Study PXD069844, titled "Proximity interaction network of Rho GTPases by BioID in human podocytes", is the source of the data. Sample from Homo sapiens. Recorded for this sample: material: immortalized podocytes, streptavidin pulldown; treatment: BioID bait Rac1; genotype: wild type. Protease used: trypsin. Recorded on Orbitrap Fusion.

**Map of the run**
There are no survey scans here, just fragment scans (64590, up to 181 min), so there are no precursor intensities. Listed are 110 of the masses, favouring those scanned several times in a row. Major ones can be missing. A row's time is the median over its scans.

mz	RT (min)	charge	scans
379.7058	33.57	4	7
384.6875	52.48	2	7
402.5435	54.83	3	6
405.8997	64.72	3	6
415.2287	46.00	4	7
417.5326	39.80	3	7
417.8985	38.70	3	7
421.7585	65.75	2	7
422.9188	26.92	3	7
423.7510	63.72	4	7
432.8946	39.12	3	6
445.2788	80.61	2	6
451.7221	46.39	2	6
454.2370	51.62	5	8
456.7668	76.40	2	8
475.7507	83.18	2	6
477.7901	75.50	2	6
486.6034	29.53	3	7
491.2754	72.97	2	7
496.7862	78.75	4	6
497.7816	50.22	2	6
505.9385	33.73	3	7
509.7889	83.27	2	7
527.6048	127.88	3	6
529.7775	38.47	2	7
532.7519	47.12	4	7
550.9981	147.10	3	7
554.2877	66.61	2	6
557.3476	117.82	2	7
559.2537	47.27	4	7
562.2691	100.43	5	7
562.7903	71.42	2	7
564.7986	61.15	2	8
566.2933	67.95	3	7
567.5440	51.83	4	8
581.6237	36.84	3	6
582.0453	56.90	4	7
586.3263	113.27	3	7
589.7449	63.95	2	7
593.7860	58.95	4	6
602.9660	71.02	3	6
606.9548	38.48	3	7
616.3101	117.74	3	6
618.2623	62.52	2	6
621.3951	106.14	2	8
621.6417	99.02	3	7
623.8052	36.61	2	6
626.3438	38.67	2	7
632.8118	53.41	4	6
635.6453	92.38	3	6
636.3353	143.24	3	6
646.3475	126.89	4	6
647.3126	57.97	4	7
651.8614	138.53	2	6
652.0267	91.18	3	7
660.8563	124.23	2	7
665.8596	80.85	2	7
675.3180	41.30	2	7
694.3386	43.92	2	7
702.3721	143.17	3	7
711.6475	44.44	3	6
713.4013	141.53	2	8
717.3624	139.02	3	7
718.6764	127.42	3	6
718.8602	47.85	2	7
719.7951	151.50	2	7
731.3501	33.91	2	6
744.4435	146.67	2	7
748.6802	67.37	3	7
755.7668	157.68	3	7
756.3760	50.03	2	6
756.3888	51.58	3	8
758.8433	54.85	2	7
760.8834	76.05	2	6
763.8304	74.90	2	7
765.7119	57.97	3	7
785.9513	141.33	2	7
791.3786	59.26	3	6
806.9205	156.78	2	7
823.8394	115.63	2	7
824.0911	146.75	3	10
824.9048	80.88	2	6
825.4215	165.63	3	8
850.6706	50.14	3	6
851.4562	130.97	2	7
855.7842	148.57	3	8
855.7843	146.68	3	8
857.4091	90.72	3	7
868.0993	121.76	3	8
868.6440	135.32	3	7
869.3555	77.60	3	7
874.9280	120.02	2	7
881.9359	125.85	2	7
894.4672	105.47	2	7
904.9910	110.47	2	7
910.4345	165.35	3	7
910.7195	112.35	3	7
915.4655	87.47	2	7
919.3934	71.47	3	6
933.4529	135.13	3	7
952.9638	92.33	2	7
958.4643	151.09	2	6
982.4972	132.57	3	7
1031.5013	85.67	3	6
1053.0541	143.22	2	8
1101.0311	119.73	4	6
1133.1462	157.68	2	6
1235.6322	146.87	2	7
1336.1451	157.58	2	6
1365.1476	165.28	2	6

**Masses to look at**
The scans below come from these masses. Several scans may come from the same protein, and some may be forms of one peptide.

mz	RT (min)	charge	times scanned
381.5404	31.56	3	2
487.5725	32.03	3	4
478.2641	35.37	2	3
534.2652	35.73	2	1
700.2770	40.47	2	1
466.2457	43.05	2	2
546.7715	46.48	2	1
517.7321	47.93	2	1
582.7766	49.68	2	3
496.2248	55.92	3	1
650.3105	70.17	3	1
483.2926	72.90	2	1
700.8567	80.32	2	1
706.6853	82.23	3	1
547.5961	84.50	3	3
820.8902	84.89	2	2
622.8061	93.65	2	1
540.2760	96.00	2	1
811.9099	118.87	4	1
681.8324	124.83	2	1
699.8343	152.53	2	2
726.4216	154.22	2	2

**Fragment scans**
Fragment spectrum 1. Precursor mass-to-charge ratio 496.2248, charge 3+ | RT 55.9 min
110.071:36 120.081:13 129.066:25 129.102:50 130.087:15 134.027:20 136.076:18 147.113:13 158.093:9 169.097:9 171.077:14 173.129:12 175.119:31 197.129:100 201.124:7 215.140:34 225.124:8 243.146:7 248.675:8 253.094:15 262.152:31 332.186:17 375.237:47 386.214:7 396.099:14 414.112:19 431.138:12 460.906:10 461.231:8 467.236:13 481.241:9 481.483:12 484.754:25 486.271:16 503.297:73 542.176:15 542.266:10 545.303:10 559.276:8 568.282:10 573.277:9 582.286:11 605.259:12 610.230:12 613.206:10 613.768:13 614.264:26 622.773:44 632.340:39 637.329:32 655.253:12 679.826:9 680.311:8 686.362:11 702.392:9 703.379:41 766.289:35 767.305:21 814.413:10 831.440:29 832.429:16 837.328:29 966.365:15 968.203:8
Call: EIC[+58.0055]DHQAEQLSR
Probability: 99%
Protein: Cytospin-B (SPECC1, Q5M775)
Matched peaks:
mz,ion
110.071,imm(H)
158.093,y1-NH3
173.129,LS-CO internal
175.119,y1
201.124,LS internal
215.140,a2
225.124,b2-H2O
243.146,y4-H2O 2+
253.094,DH internal
262.152,y2
375.237,y3
414.112,C[+58.0055]DH internal
484.754,y8 2+
486.271,y4-NH3
503.297,y4
542.266,y9 2+
613.768,y10-H2O 2+
614.264,y10-NH3 2+
622.773,y10 2+
632.340,y5
703.379,y6
766.289,b6-H2O
814.413,y7-NH3
831.440,y7
837.328,b7-H2O
966.365,b8-H2O

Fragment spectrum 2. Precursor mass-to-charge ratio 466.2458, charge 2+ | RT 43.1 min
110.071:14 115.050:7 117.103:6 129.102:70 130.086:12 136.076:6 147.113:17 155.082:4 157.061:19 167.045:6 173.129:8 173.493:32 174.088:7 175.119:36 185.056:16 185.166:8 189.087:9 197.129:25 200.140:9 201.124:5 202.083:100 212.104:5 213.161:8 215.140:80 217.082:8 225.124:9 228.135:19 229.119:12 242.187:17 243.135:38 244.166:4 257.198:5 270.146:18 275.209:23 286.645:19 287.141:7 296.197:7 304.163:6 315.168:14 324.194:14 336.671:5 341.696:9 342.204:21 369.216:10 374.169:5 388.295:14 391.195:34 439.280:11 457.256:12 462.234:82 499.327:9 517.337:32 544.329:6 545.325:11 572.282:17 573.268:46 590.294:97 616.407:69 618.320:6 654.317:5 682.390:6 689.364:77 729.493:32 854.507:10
Call: ELVQASER
Probability: 99%
Protein: Serine/threonine-protein kinase MRCK alpha (CDC42BPA, Q5VT25)
Matched peaks:
mz,ion
175.119,y1
185.166,LV-CO internal
189.087,SE-CO internal
200.140,VQ-CO internal
213.161,LV internal
215.140,a2
217.082,SE internal
225.124,b2-H2O
228.135,VQ internal
243.135,b2
286.645,y5-H2O 2+
304.163,y2
324.194,b3-H2O
336.671,y6-NH3 2+
342.204,b3
374.169,y3-NH3
391.195,y3
462.234,y4
572.282,y5-H2O
573.268,y5-NH3
590.294,y5
689.364,y6
Another precursor seems to contribute: SNIVELKK, 2+, precursor 465.78. Ions: y1 147.113, b2 202.083, y2 275.209, b3 315.168, y3 388.295, y4 517.337, y5 616.407, y6 729.493

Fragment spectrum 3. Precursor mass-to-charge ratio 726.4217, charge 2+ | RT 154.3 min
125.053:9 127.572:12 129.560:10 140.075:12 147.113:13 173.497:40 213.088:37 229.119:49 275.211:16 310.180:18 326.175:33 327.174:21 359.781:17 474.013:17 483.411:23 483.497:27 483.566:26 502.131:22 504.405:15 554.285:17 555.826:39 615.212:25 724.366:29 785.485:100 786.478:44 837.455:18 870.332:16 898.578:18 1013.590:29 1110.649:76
Call: LDLPDLPLSDILK
Probability: 99%
Protein: Cytospin-B (SPECC1, Q5M775)
Matched peaks:
mz,ion
147.113,y1
213.088,PD internal
229.119,b2
326.175,DLP internal
554.285,b5
555.826,y10 2+
785.485,y7
898.578,y8
1013.590,y9
1110.649,y10

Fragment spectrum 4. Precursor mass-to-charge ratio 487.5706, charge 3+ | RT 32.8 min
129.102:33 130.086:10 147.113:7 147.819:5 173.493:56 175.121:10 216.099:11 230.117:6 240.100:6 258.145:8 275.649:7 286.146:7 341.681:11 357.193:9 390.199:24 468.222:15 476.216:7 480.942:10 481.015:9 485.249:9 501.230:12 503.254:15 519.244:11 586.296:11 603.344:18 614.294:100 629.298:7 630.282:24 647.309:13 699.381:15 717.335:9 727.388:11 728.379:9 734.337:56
Call: ERAEQLSQENEK
Probability: 99%
Protein: Cytospin-B (SPECC1, Q5M775)
Matched peaks:
mz,ion
129.102,y1-H2O
130.086,y1-NH3
147.113,y1
216.099,SQ internal
258.145,y2-H2O
286.146,b2
357.193,b3
390.199,y3
468.222,b4-H2O
485.249,RAEQ internal
501.230,y4-H2O
519.244,y4
586.296,a5
614.294,b5
629.298,y5-H2O
630.282,y5-NH3
647.309,y5
699.381,a6
727.388,b6
734.337,y6

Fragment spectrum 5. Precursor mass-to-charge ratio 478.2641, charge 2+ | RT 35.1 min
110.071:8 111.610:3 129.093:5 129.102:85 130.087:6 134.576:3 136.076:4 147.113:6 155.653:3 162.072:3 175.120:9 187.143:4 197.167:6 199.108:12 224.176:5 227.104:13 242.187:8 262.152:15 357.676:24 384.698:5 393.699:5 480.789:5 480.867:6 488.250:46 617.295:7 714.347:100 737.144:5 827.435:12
Call: KLPEPESR
Probability: 99%
Protein: Cell surface glycoprotein MUC18 (MCAM, P43121)
Matched peaks:
mz,ion
175.120,y1
199.108,PE-CO internal
224.176,b2-H2O
227.104,PE internal
242.187,b2
262.152,y2
357.676,y6 2+
488.250,y4
617.295,y5
714.347,y6
827.435,y7

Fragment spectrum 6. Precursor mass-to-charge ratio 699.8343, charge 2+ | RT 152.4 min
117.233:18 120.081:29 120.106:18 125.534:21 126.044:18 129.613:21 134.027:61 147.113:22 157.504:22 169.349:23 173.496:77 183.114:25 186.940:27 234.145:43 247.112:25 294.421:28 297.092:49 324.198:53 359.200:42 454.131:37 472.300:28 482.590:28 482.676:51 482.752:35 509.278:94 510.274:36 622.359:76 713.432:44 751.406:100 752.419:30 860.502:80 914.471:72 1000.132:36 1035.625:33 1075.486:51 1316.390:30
Call: [-17.0265]-QVLC[+58.0055]YELFQSK
Probability: 99%
Protein: Serine/threonine-protein kinase MRCK alpha (CDC42BPA, Q5VT25)
Matched peaks:
mz,ion
120.081,imm(F)
147.113,y1
183.114,a2
234.145,y2
324.198,b3
454.131,C[+58.0055]YE internal
509.278,y4
622.359,y5
751.406,y6
914.471,y7
1075.486,y8

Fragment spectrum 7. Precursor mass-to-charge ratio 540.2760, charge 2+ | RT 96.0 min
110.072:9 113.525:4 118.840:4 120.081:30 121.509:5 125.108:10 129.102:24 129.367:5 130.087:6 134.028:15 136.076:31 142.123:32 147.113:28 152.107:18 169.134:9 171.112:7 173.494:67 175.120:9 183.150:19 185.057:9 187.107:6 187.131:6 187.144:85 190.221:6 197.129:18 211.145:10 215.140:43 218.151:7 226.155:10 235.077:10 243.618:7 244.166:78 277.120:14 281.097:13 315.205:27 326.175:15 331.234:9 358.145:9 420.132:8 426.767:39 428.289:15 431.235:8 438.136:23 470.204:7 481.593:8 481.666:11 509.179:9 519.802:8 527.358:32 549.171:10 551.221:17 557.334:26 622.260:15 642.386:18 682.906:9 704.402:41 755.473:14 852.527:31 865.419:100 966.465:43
Call: LTC[+58.0055]FELAPK
Probability: 99%
Protein: Gamma-interferon-inducible protein 16 (IFI16, Q16666)
Matched peaks:
mz,ion
120.081,imm(F)
129.102,y1-H2O
130.087,y1-NH3
147.113,y1
187.144,a2
197.129,b2-H2O
215.140,b2
226.155,y2-H2O
244.166,y2
277.120,FE internal
315.205,y3
358.145,b3-H2O
428.289,y4
438.136,C[+58.0055]FE internal
551.221,C[+58.0055]FEL internal
557.334,y5
704.402,y6
865.419,y7
966.465,y8

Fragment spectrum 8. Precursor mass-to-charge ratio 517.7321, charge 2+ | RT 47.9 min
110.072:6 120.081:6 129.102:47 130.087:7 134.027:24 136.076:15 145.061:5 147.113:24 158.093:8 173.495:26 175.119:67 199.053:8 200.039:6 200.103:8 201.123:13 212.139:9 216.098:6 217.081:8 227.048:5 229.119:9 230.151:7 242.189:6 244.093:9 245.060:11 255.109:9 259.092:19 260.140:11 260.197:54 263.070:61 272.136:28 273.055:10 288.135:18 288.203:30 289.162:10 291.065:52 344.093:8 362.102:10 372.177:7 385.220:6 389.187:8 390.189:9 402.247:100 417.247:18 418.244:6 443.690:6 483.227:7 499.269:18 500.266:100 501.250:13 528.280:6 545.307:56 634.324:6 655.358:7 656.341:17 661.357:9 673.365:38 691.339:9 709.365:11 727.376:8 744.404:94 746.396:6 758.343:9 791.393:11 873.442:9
Call: C[+58.0055]EAQQELR
Probability: 99%
Protein: Cytospin-B (SPECC1, Q5M775)
Matched peaks:
mz,ion
134.027,a1
158.093,y1-NH3
175.119,y1
200.103,AQ internal
263.070,a2
273.055,b2-H2O
288.203,y2
291.065,b2
344.093,b3-H2O
362.102,b3
417.247,y3
528.280,y4-NH3
545.307,y4
655.358,y5-H2O
656.341,y5-NH3
673.365,y5
727.376,y6-NH3
744.404,y6
873.442,y7

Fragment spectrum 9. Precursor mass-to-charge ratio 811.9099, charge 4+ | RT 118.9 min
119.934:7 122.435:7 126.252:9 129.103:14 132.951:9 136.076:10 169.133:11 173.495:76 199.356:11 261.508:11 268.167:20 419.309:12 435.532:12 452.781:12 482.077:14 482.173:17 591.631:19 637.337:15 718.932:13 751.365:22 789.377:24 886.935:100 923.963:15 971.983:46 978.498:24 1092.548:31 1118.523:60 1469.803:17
Call: APEEPNIQVNPLGIPVNSKEPEEVATC[+58.0055]VGR
Probability: 60%
Protein: Cell surface glycoprotein MUC18 (MCAM, P43121), if the peptide is right
Matched peaks:
mz,ion
268.167,PLG internal
591.631,y16 3+
751.365,b7
886.935,y16 2+
971.983,y18 2+
978.498,b9
1092.548,b10
1118.523,y10

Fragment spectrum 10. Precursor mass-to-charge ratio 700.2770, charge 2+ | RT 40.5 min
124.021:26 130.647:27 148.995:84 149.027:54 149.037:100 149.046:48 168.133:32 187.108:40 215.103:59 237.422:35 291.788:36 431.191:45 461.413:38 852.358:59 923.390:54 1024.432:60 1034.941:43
Call: VDC[+58.0055]TANTNTC[+58.0055]NK
Probability: 90%
Protein: Protein disulfide-isomerase A3 (PDIA3, P30101)
Matched peaks:
mz,ion
187.108,a2
215.103,b2
431.191,NTNT internal
852.358,y7
923.390,y8
1024.432,y9

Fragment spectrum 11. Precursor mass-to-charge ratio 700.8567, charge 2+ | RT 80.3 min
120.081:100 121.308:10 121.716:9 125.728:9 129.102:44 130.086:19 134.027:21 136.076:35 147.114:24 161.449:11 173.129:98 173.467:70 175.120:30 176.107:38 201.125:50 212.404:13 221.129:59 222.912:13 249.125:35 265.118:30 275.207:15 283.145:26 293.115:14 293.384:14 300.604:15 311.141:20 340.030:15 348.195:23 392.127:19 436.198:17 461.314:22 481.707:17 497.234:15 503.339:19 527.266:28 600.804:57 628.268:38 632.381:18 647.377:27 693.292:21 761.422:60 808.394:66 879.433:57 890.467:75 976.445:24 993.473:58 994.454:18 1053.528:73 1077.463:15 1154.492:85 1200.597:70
Call: SIFYEEELSKR
Probability: 99%
Protein: Serine/threonine-protein kinase MRCK alpha (CDC42BPA, Q5VT25)
Matched peaks:
mz,ion
120.081,imm(F)
136.076,imm(Y)
173.129,a2
175.120,y1
201.125,b2
265.118,YE-CO internal
283.145,FY-CO internal
293.115,YE internal
311.141,FY internal
348.195,b3
503.339,y4
527.266,y8 2+
600.804,y9 2+
632.381,y5
761.422,y6
890.467,y7
993.473,b8-H2O
1053.528,y8
1200.597,y9

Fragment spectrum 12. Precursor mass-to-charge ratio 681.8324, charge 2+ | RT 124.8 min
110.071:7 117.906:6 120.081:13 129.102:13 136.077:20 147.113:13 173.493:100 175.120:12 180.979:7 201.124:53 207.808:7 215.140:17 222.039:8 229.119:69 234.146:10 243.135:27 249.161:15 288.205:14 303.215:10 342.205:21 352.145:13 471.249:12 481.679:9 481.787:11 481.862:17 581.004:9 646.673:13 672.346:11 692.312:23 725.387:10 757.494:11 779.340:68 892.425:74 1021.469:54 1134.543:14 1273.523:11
Call: DLLELSC[+58.0055]NELR
Probability: 99%
Protein: Cytospin-B (SPECC1, Q5M775)
Matched peaks:
mz,ion
175.120,y1
201.124,a2
215.140,LE-CO internal
229.119,b2
243.135,LE internal
288.205,y2
342.205,b3
471.249,b4
692.312,y5
779.340,y6
892.425,y7
1021.469,y8
1134.543,y9

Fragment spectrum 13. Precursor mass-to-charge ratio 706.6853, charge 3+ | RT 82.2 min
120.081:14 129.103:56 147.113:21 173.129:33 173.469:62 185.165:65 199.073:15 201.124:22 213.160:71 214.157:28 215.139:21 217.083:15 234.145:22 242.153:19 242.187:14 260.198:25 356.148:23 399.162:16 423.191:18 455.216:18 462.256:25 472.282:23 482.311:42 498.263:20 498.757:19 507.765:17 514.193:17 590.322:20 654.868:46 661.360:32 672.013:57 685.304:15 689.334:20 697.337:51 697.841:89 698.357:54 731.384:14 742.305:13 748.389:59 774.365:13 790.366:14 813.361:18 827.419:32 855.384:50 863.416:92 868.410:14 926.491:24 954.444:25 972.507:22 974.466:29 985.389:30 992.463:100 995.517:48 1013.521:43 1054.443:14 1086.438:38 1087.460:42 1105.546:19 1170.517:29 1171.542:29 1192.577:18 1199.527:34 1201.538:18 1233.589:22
Call: LKTEPEEVSIEDSAQSDLK
Probability: 99%
Protein: Gamma-interferon-inducible protein 16 (IFI16, Q16666)
Matched peaks:
mz,ion
129.103,y1-H2O
147.113,y1
242.187,b2
260.198,y2
356.148,EPE internal
455.216,PEEV internal
462.256,y4
472.282,b4
498.263,b9-H2O 2+
498.757,b9-NH3 2+
590.322,y5
661.360,y6
748.389,y7
827.419,b7
863.416,y8
926.491,b8
992.463,y9
995.517,b9-H2O
1013.521,b9
1105.546,y10
1192.577,y11

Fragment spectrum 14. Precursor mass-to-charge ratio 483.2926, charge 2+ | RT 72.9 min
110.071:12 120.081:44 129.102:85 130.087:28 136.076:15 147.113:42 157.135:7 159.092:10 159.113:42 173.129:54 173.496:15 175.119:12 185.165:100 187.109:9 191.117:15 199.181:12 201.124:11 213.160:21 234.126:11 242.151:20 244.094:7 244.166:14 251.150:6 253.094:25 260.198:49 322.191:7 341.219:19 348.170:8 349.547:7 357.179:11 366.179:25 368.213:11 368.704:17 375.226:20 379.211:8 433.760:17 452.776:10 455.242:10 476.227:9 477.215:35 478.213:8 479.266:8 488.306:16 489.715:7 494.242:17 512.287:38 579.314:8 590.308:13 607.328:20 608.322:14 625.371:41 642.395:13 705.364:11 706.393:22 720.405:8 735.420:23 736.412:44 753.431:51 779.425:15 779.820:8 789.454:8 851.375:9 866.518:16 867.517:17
Call: VLQLHDLK
Probability: 99%
Protein: Cell surface glycoprotein MUC18 (MCAM, P43121)
Matched peaks:
mz,ion
110.071,imm(H)
129.102,y1-H2O
130.087,y1-NH3
147.113,y1
185.165,a2
213.160,b2
242.151,LQ internal
251.150,LH internal
253.094,HD internal
260.198,y2
341.219,b3
366.179,LHD internal
368.213,y6-H2O 2+
368.704,y6-NH3 2+
375.226,y3
379.211,QLH internal
433.760,y7 2+
479.266,LHDL internal
494.242,QLHD internal
512.287,y4
625.371,y5
706.393,b6
735.420,y6-H2O
736.412,y6-NH3
753.431,y6
866.518,y7
867.517,y7 isotope

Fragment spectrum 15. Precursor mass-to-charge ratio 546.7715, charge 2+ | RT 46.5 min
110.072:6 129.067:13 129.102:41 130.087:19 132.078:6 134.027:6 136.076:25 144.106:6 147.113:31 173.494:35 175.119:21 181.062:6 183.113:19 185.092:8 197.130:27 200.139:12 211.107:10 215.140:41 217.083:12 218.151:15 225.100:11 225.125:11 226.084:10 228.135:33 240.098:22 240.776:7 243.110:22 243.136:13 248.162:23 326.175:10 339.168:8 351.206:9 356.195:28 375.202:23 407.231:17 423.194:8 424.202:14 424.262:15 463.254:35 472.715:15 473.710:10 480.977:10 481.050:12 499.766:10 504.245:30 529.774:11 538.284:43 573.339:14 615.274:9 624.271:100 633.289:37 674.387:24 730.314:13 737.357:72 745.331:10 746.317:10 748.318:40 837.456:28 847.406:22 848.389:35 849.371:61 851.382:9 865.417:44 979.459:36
Call: INQLC[+58.0055]SQTK
Probability: 99%
Protein: Gamma-interferon-inducible protein 16 (IFI16, Q16666)
Matched peaks:
mz,ion
129.102,y1-H2O
130.087,y1-NH3
147.113,y1
200.139,a2
211.107,b2-NH3
228.135,b2
248.162,y2
339.168,b3-NH3
356.195,b3
424.202,y7-H2O 2+
463.254,y4
624.271,y5
737.357,y6
847.406,y7-H2O
848.389,y7-NH3
865.417,y7
979.459,y8
Another precursor seems to contribute: ELTDEEAER, 2+, precursor 546.25. Ions: y1 175.119, b2 243.136, y3 375.202, y4 504.245, y5 633.289, y6 748.318

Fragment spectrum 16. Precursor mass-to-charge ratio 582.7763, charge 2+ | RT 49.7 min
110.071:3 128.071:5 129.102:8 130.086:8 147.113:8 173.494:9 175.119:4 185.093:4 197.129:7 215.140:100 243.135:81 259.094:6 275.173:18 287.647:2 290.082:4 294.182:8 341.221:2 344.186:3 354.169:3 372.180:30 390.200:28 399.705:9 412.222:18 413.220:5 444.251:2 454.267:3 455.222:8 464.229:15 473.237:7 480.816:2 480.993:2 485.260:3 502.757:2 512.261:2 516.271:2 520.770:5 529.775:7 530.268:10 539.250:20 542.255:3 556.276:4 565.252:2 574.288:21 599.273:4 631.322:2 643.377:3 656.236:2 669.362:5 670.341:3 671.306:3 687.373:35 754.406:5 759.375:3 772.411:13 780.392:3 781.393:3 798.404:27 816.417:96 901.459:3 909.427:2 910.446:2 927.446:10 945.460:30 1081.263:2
Call: no confident match

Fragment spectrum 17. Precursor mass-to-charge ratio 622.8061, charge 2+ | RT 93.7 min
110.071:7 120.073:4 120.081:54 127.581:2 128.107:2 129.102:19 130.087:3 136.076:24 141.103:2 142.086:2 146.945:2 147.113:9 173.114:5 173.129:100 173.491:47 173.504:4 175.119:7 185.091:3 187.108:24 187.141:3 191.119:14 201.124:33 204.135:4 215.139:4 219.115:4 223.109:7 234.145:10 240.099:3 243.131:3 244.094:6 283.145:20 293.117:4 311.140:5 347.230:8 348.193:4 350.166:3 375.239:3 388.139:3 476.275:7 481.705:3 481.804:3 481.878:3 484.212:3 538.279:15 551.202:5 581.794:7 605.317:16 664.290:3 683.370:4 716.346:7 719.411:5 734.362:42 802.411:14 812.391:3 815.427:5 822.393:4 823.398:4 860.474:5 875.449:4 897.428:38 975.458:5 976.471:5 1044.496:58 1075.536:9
Against scan 11, this peptide measures about 156.10 Da lighter. Recurring here: that scan's b2 and b3. Moved by the same mass: that scan's y4 to 347.230 (y3 here), y5 to 476.275 (y4 here), y6 to 605.317 (y5 here), y7 to 734.362 (y6 here), y8 to 897.428 (y7 here).
Call: SIFYEEELSK
Probability: 99%
Protein: Serine/threonine-protein kinase MRCK alpha (CDC42BPA, Q5VT25)
Matched peaks:
mz,ion
120.081,imm(F)
129.102,y1-H2O
130.087,y1-NH3
136.076,imm(Y)
147.113,y1
173.129,a2
201.124,b2
234.145,y2
283.145,FY-CO internal
311.140,FY internal
347.230,y3
348.193,b3
388.139,EEE internal
476.275,y4
551.202,YEEE internal
605.317,y5
716.346,y6-H2O
734.362,y6
897.428,y7
1044.496,y8

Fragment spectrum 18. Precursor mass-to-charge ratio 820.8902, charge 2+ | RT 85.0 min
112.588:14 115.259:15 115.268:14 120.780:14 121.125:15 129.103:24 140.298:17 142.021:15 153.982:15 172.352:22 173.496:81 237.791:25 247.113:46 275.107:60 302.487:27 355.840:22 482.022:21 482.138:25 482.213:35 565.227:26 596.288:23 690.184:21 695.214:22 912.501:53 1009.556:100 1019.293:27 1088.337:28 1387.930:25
Call: C[+58.0055]LADGNPPPHFSISK
Probability: 60%
Protein: Cell surface glycoprotein MUC18 (MCAM, P43121), if the peptide is right
Matched peaks:
mz,ion
129.103,y1-H2O
247.113,a2
275.107,b2
912.501,y8
1009.556,y9

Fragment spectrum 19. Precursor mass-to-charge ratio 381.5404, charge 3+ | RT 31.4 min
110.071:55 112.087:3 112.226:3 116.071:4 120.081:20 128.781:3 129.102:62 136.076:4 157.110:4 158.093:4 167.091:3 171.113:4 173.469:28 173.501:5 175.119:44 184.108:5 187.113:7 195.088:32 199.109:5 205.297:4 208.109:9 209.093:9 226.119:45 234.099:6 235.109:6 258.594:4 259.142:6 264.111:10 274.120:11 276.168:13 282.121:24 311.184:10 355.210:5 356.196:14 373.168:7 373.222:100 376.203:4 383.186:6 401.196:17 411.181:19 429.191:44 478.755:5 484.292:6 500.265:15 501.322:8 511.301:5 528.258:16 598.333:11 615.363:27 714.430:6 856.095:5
Call: HGSFVNKPTR
Probability: 99%
Protein: SHC-transforming protein 1 (SHC1, P29353)
Matched peaks:
mz,ion
110.071,imm(H)
112.087,imm(R-NH3)
120.081,imm(F)
157.110,y1-H2O
158.093,y1-NH3
167.091,a2
171.113,PT-CO internal
175.119,y1
187.113,y3 2+
195.088,b2
199.109,PT internal
235.109,SF internal
259.142,y2-NH3
264.111,b3-H2O
276.168,y2
282.121,b3
355.210,y3-H2O
356.196,y3-NH3
373.222,y3
401.196,a4
411.181,b4-H2O
429.191,b4
484.292,y4-NH3
500.265,a5
501.322,y4
528.258,b5
598.333,y5-NH3
615.363,y5
714.430,y6

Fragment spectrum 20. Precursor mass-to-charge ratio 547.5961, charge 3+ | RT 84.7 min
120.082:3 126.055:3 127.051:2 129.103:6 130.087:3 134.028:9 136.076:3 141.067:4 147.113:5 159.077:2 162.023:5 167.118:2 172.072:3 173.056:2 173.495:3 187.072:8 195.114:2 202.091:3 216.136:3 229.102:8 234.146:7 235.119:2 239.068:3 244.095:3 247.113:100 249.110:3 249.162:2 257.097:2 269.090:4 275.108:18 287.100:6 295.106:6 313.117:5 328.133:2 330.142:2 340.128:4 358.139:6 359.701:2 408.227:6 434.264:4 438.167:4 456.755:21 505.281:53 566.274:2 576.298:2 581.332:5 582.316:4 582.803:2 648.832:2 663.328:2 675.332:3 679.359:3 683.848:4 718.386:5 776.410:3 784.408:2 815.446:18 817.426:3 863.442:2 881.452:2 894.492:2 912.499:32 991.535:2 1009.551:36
Call: C[+58.0055]LADGNPPPHFSISK
Probability: 99%
Protein: Cell surface glycoprotein MUC18 (MCAM, P43121)
Matched peaks:
mz,ion
120.082,imm(F)
129.103,y1-H2O
130.087,y1-NH3
134.028,a1
147.113,y1
159.077,AD-CO internal
167.118,PP-CO internal
172.072,GN internal
173.056,DG internal
187.072,AD internal
195.114,PP internal
216.136,y2-H2O
234.146,y2
235.119,PH internal
244.095,ADG internal
247.113,a2
257.097,b2-H2O
275.108,b2
287.100,DGN internal
328.133,b3-H2O
358.139,ADGN internal
359.701,y6 2+
408.227,y7 2+
434.264,y4
456.755,y8 2+
505.281,y9 2+
566.274,PPHFS internal
576.298,PPPHF internal
581.332,y5
663.328,PPPHFS internal
675.332,y13-NH3 2+
679.359,PPHFSI internal
683.848,y13 2+
718.386,y6
815.446,y7
894.492,y8-H2O
912.499,y8
991.535,y9-H2O
1009.551,y9

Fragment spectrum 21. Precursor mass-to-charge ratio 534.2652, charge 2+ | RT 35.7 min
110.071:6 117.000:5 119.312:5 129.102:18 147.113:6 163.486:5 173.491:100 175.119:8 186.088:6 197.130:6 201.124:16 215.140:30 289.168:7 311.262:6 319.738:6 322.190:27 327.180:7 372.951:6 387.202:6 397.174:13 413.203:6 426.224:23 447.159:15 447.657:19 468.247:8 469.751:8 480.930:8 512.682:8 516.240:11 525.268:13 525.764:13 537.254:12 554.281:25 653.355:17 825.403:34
Call: ELGDVQGHGR
Probability: 99%
Protein: Cytospin-B (SPECC1, Q5M775)
Matched peaks:
mz,ion
110.071,imm(H)
175.119,y1
215.140,a2
327.180,y6 2+
397.174,b4-H2O
413.203,y8 2+
426.224,y4
469.751,y9 2+
525.268,prec-H2O 2+
525.764,prec-NH3 2+
537.254,y5-NH3
554.281,y5
653.355,y6
825.403,y8

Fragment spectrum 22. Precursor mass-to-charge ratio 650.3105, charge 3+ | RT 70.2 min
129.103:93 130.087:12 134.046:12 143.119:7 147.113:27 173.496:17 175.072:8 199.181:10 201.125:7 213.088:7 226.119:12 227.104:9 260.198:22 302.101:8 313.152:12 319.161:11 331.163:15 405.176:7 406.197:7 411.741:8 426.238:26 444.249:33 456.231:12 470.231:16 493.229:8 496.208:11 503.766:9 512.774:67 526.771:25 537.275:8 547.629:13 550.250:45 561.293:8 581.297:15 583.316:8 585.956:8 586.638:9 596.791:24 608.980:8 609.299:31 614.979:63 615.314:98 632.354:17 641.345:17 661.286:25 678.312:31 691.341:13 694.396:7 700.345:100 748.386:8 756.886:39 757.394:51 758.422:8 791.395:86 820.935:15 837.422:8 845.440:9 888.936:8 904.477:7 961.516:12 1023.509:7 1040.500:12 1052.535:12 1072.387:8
Call: no confident match

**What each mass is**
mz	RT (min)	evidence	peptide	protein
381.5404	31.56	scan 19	HGSFVNKPTR	SHC1
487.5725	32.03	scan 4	ERAEQLSQENEK	SPECC1
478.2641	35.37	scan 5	KLPEPESR	MCAM
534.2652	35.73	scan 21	ELGDVQGHGR	SPECC1
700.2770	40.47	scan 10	VDC[+58.0055]TANTNTC[+58.0055]NK	PDIA3
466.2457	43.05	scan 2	ELVQASER	CDC42BPA
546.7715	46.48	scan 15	INQLC[+58.0055]SQTK	IFI16
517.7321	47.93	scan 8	C[+58.0055]EAQQELR	SPECC1
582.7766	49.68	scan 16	not assigned	-
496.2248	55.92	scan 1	EIC[+58.0055]DHQAEQLSR	SPECC1
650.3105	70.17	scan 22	not assigned	-
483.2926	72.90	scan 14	VLQLHDLK	MCAM
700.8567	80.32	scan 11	SIFYEEELSKR	CDC42BPA
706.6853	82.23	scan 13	LKTEPEEVSIEDSAQSDLK	IFI16
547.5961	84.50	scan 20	C[+58.0055]LADGNPPPHFSISK	MCAM
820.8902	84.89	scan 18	C[+58.0055]LADGNPPPHFSISK (uncertain)	MCAM, if the peptide is right
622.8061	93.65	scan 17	SIFYEEELSK	CDC42BPA
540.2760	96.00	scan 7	LTC[+58.0055]FELAPK	IFI16
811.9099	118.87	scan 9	APEEPNIQVNPLGIPVNSKEPEEVATC[+58.0055]VGR (uncertain)	MCAM, if the peptide is right
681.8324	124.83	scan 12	DLLELSC[+58.0055]NELR	SPECC1
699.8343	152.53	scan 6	[-17.0265]-QVLC[+58.0055]YELFQSK	CDC42BPA
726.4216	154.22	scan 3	LDLPDLPLSDILK	SPECC1

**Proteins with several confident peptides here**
- Scans 1, 3, 4, 8, 12 and 21: 6 peptides of Cytospin-B (SPECC1, Q5M775). These scans cover residues 431-442, 592-602, 631-642, 740-747, 766-775 and 885-897 of its 1068 residues.
- Scans 2, 6, 11 and 17: 4 peptides of Serine/threonine-protein kinase MRCK alpha (CDC42BPA, Q5VT25). These scans cover residues 550-557, 697-707 and 1337-1347 of its 1732 residues.
- Scans 5, 14 and 20: 3 peptides of Cell surface glycoprotein MUC18 (MCAM, P43121). These scans cover residues 272-286, 391-398 and 551-558 of its 646 residues. Scans 9 and 18 may belong here too.
- Scans 7, 13 and 15: 3 peptides of Gamma-interferon-inducible protein 16 (IFI16, Q16666). These scans cover residues 560-578, 675-683 and 735-743 of its 785 residues.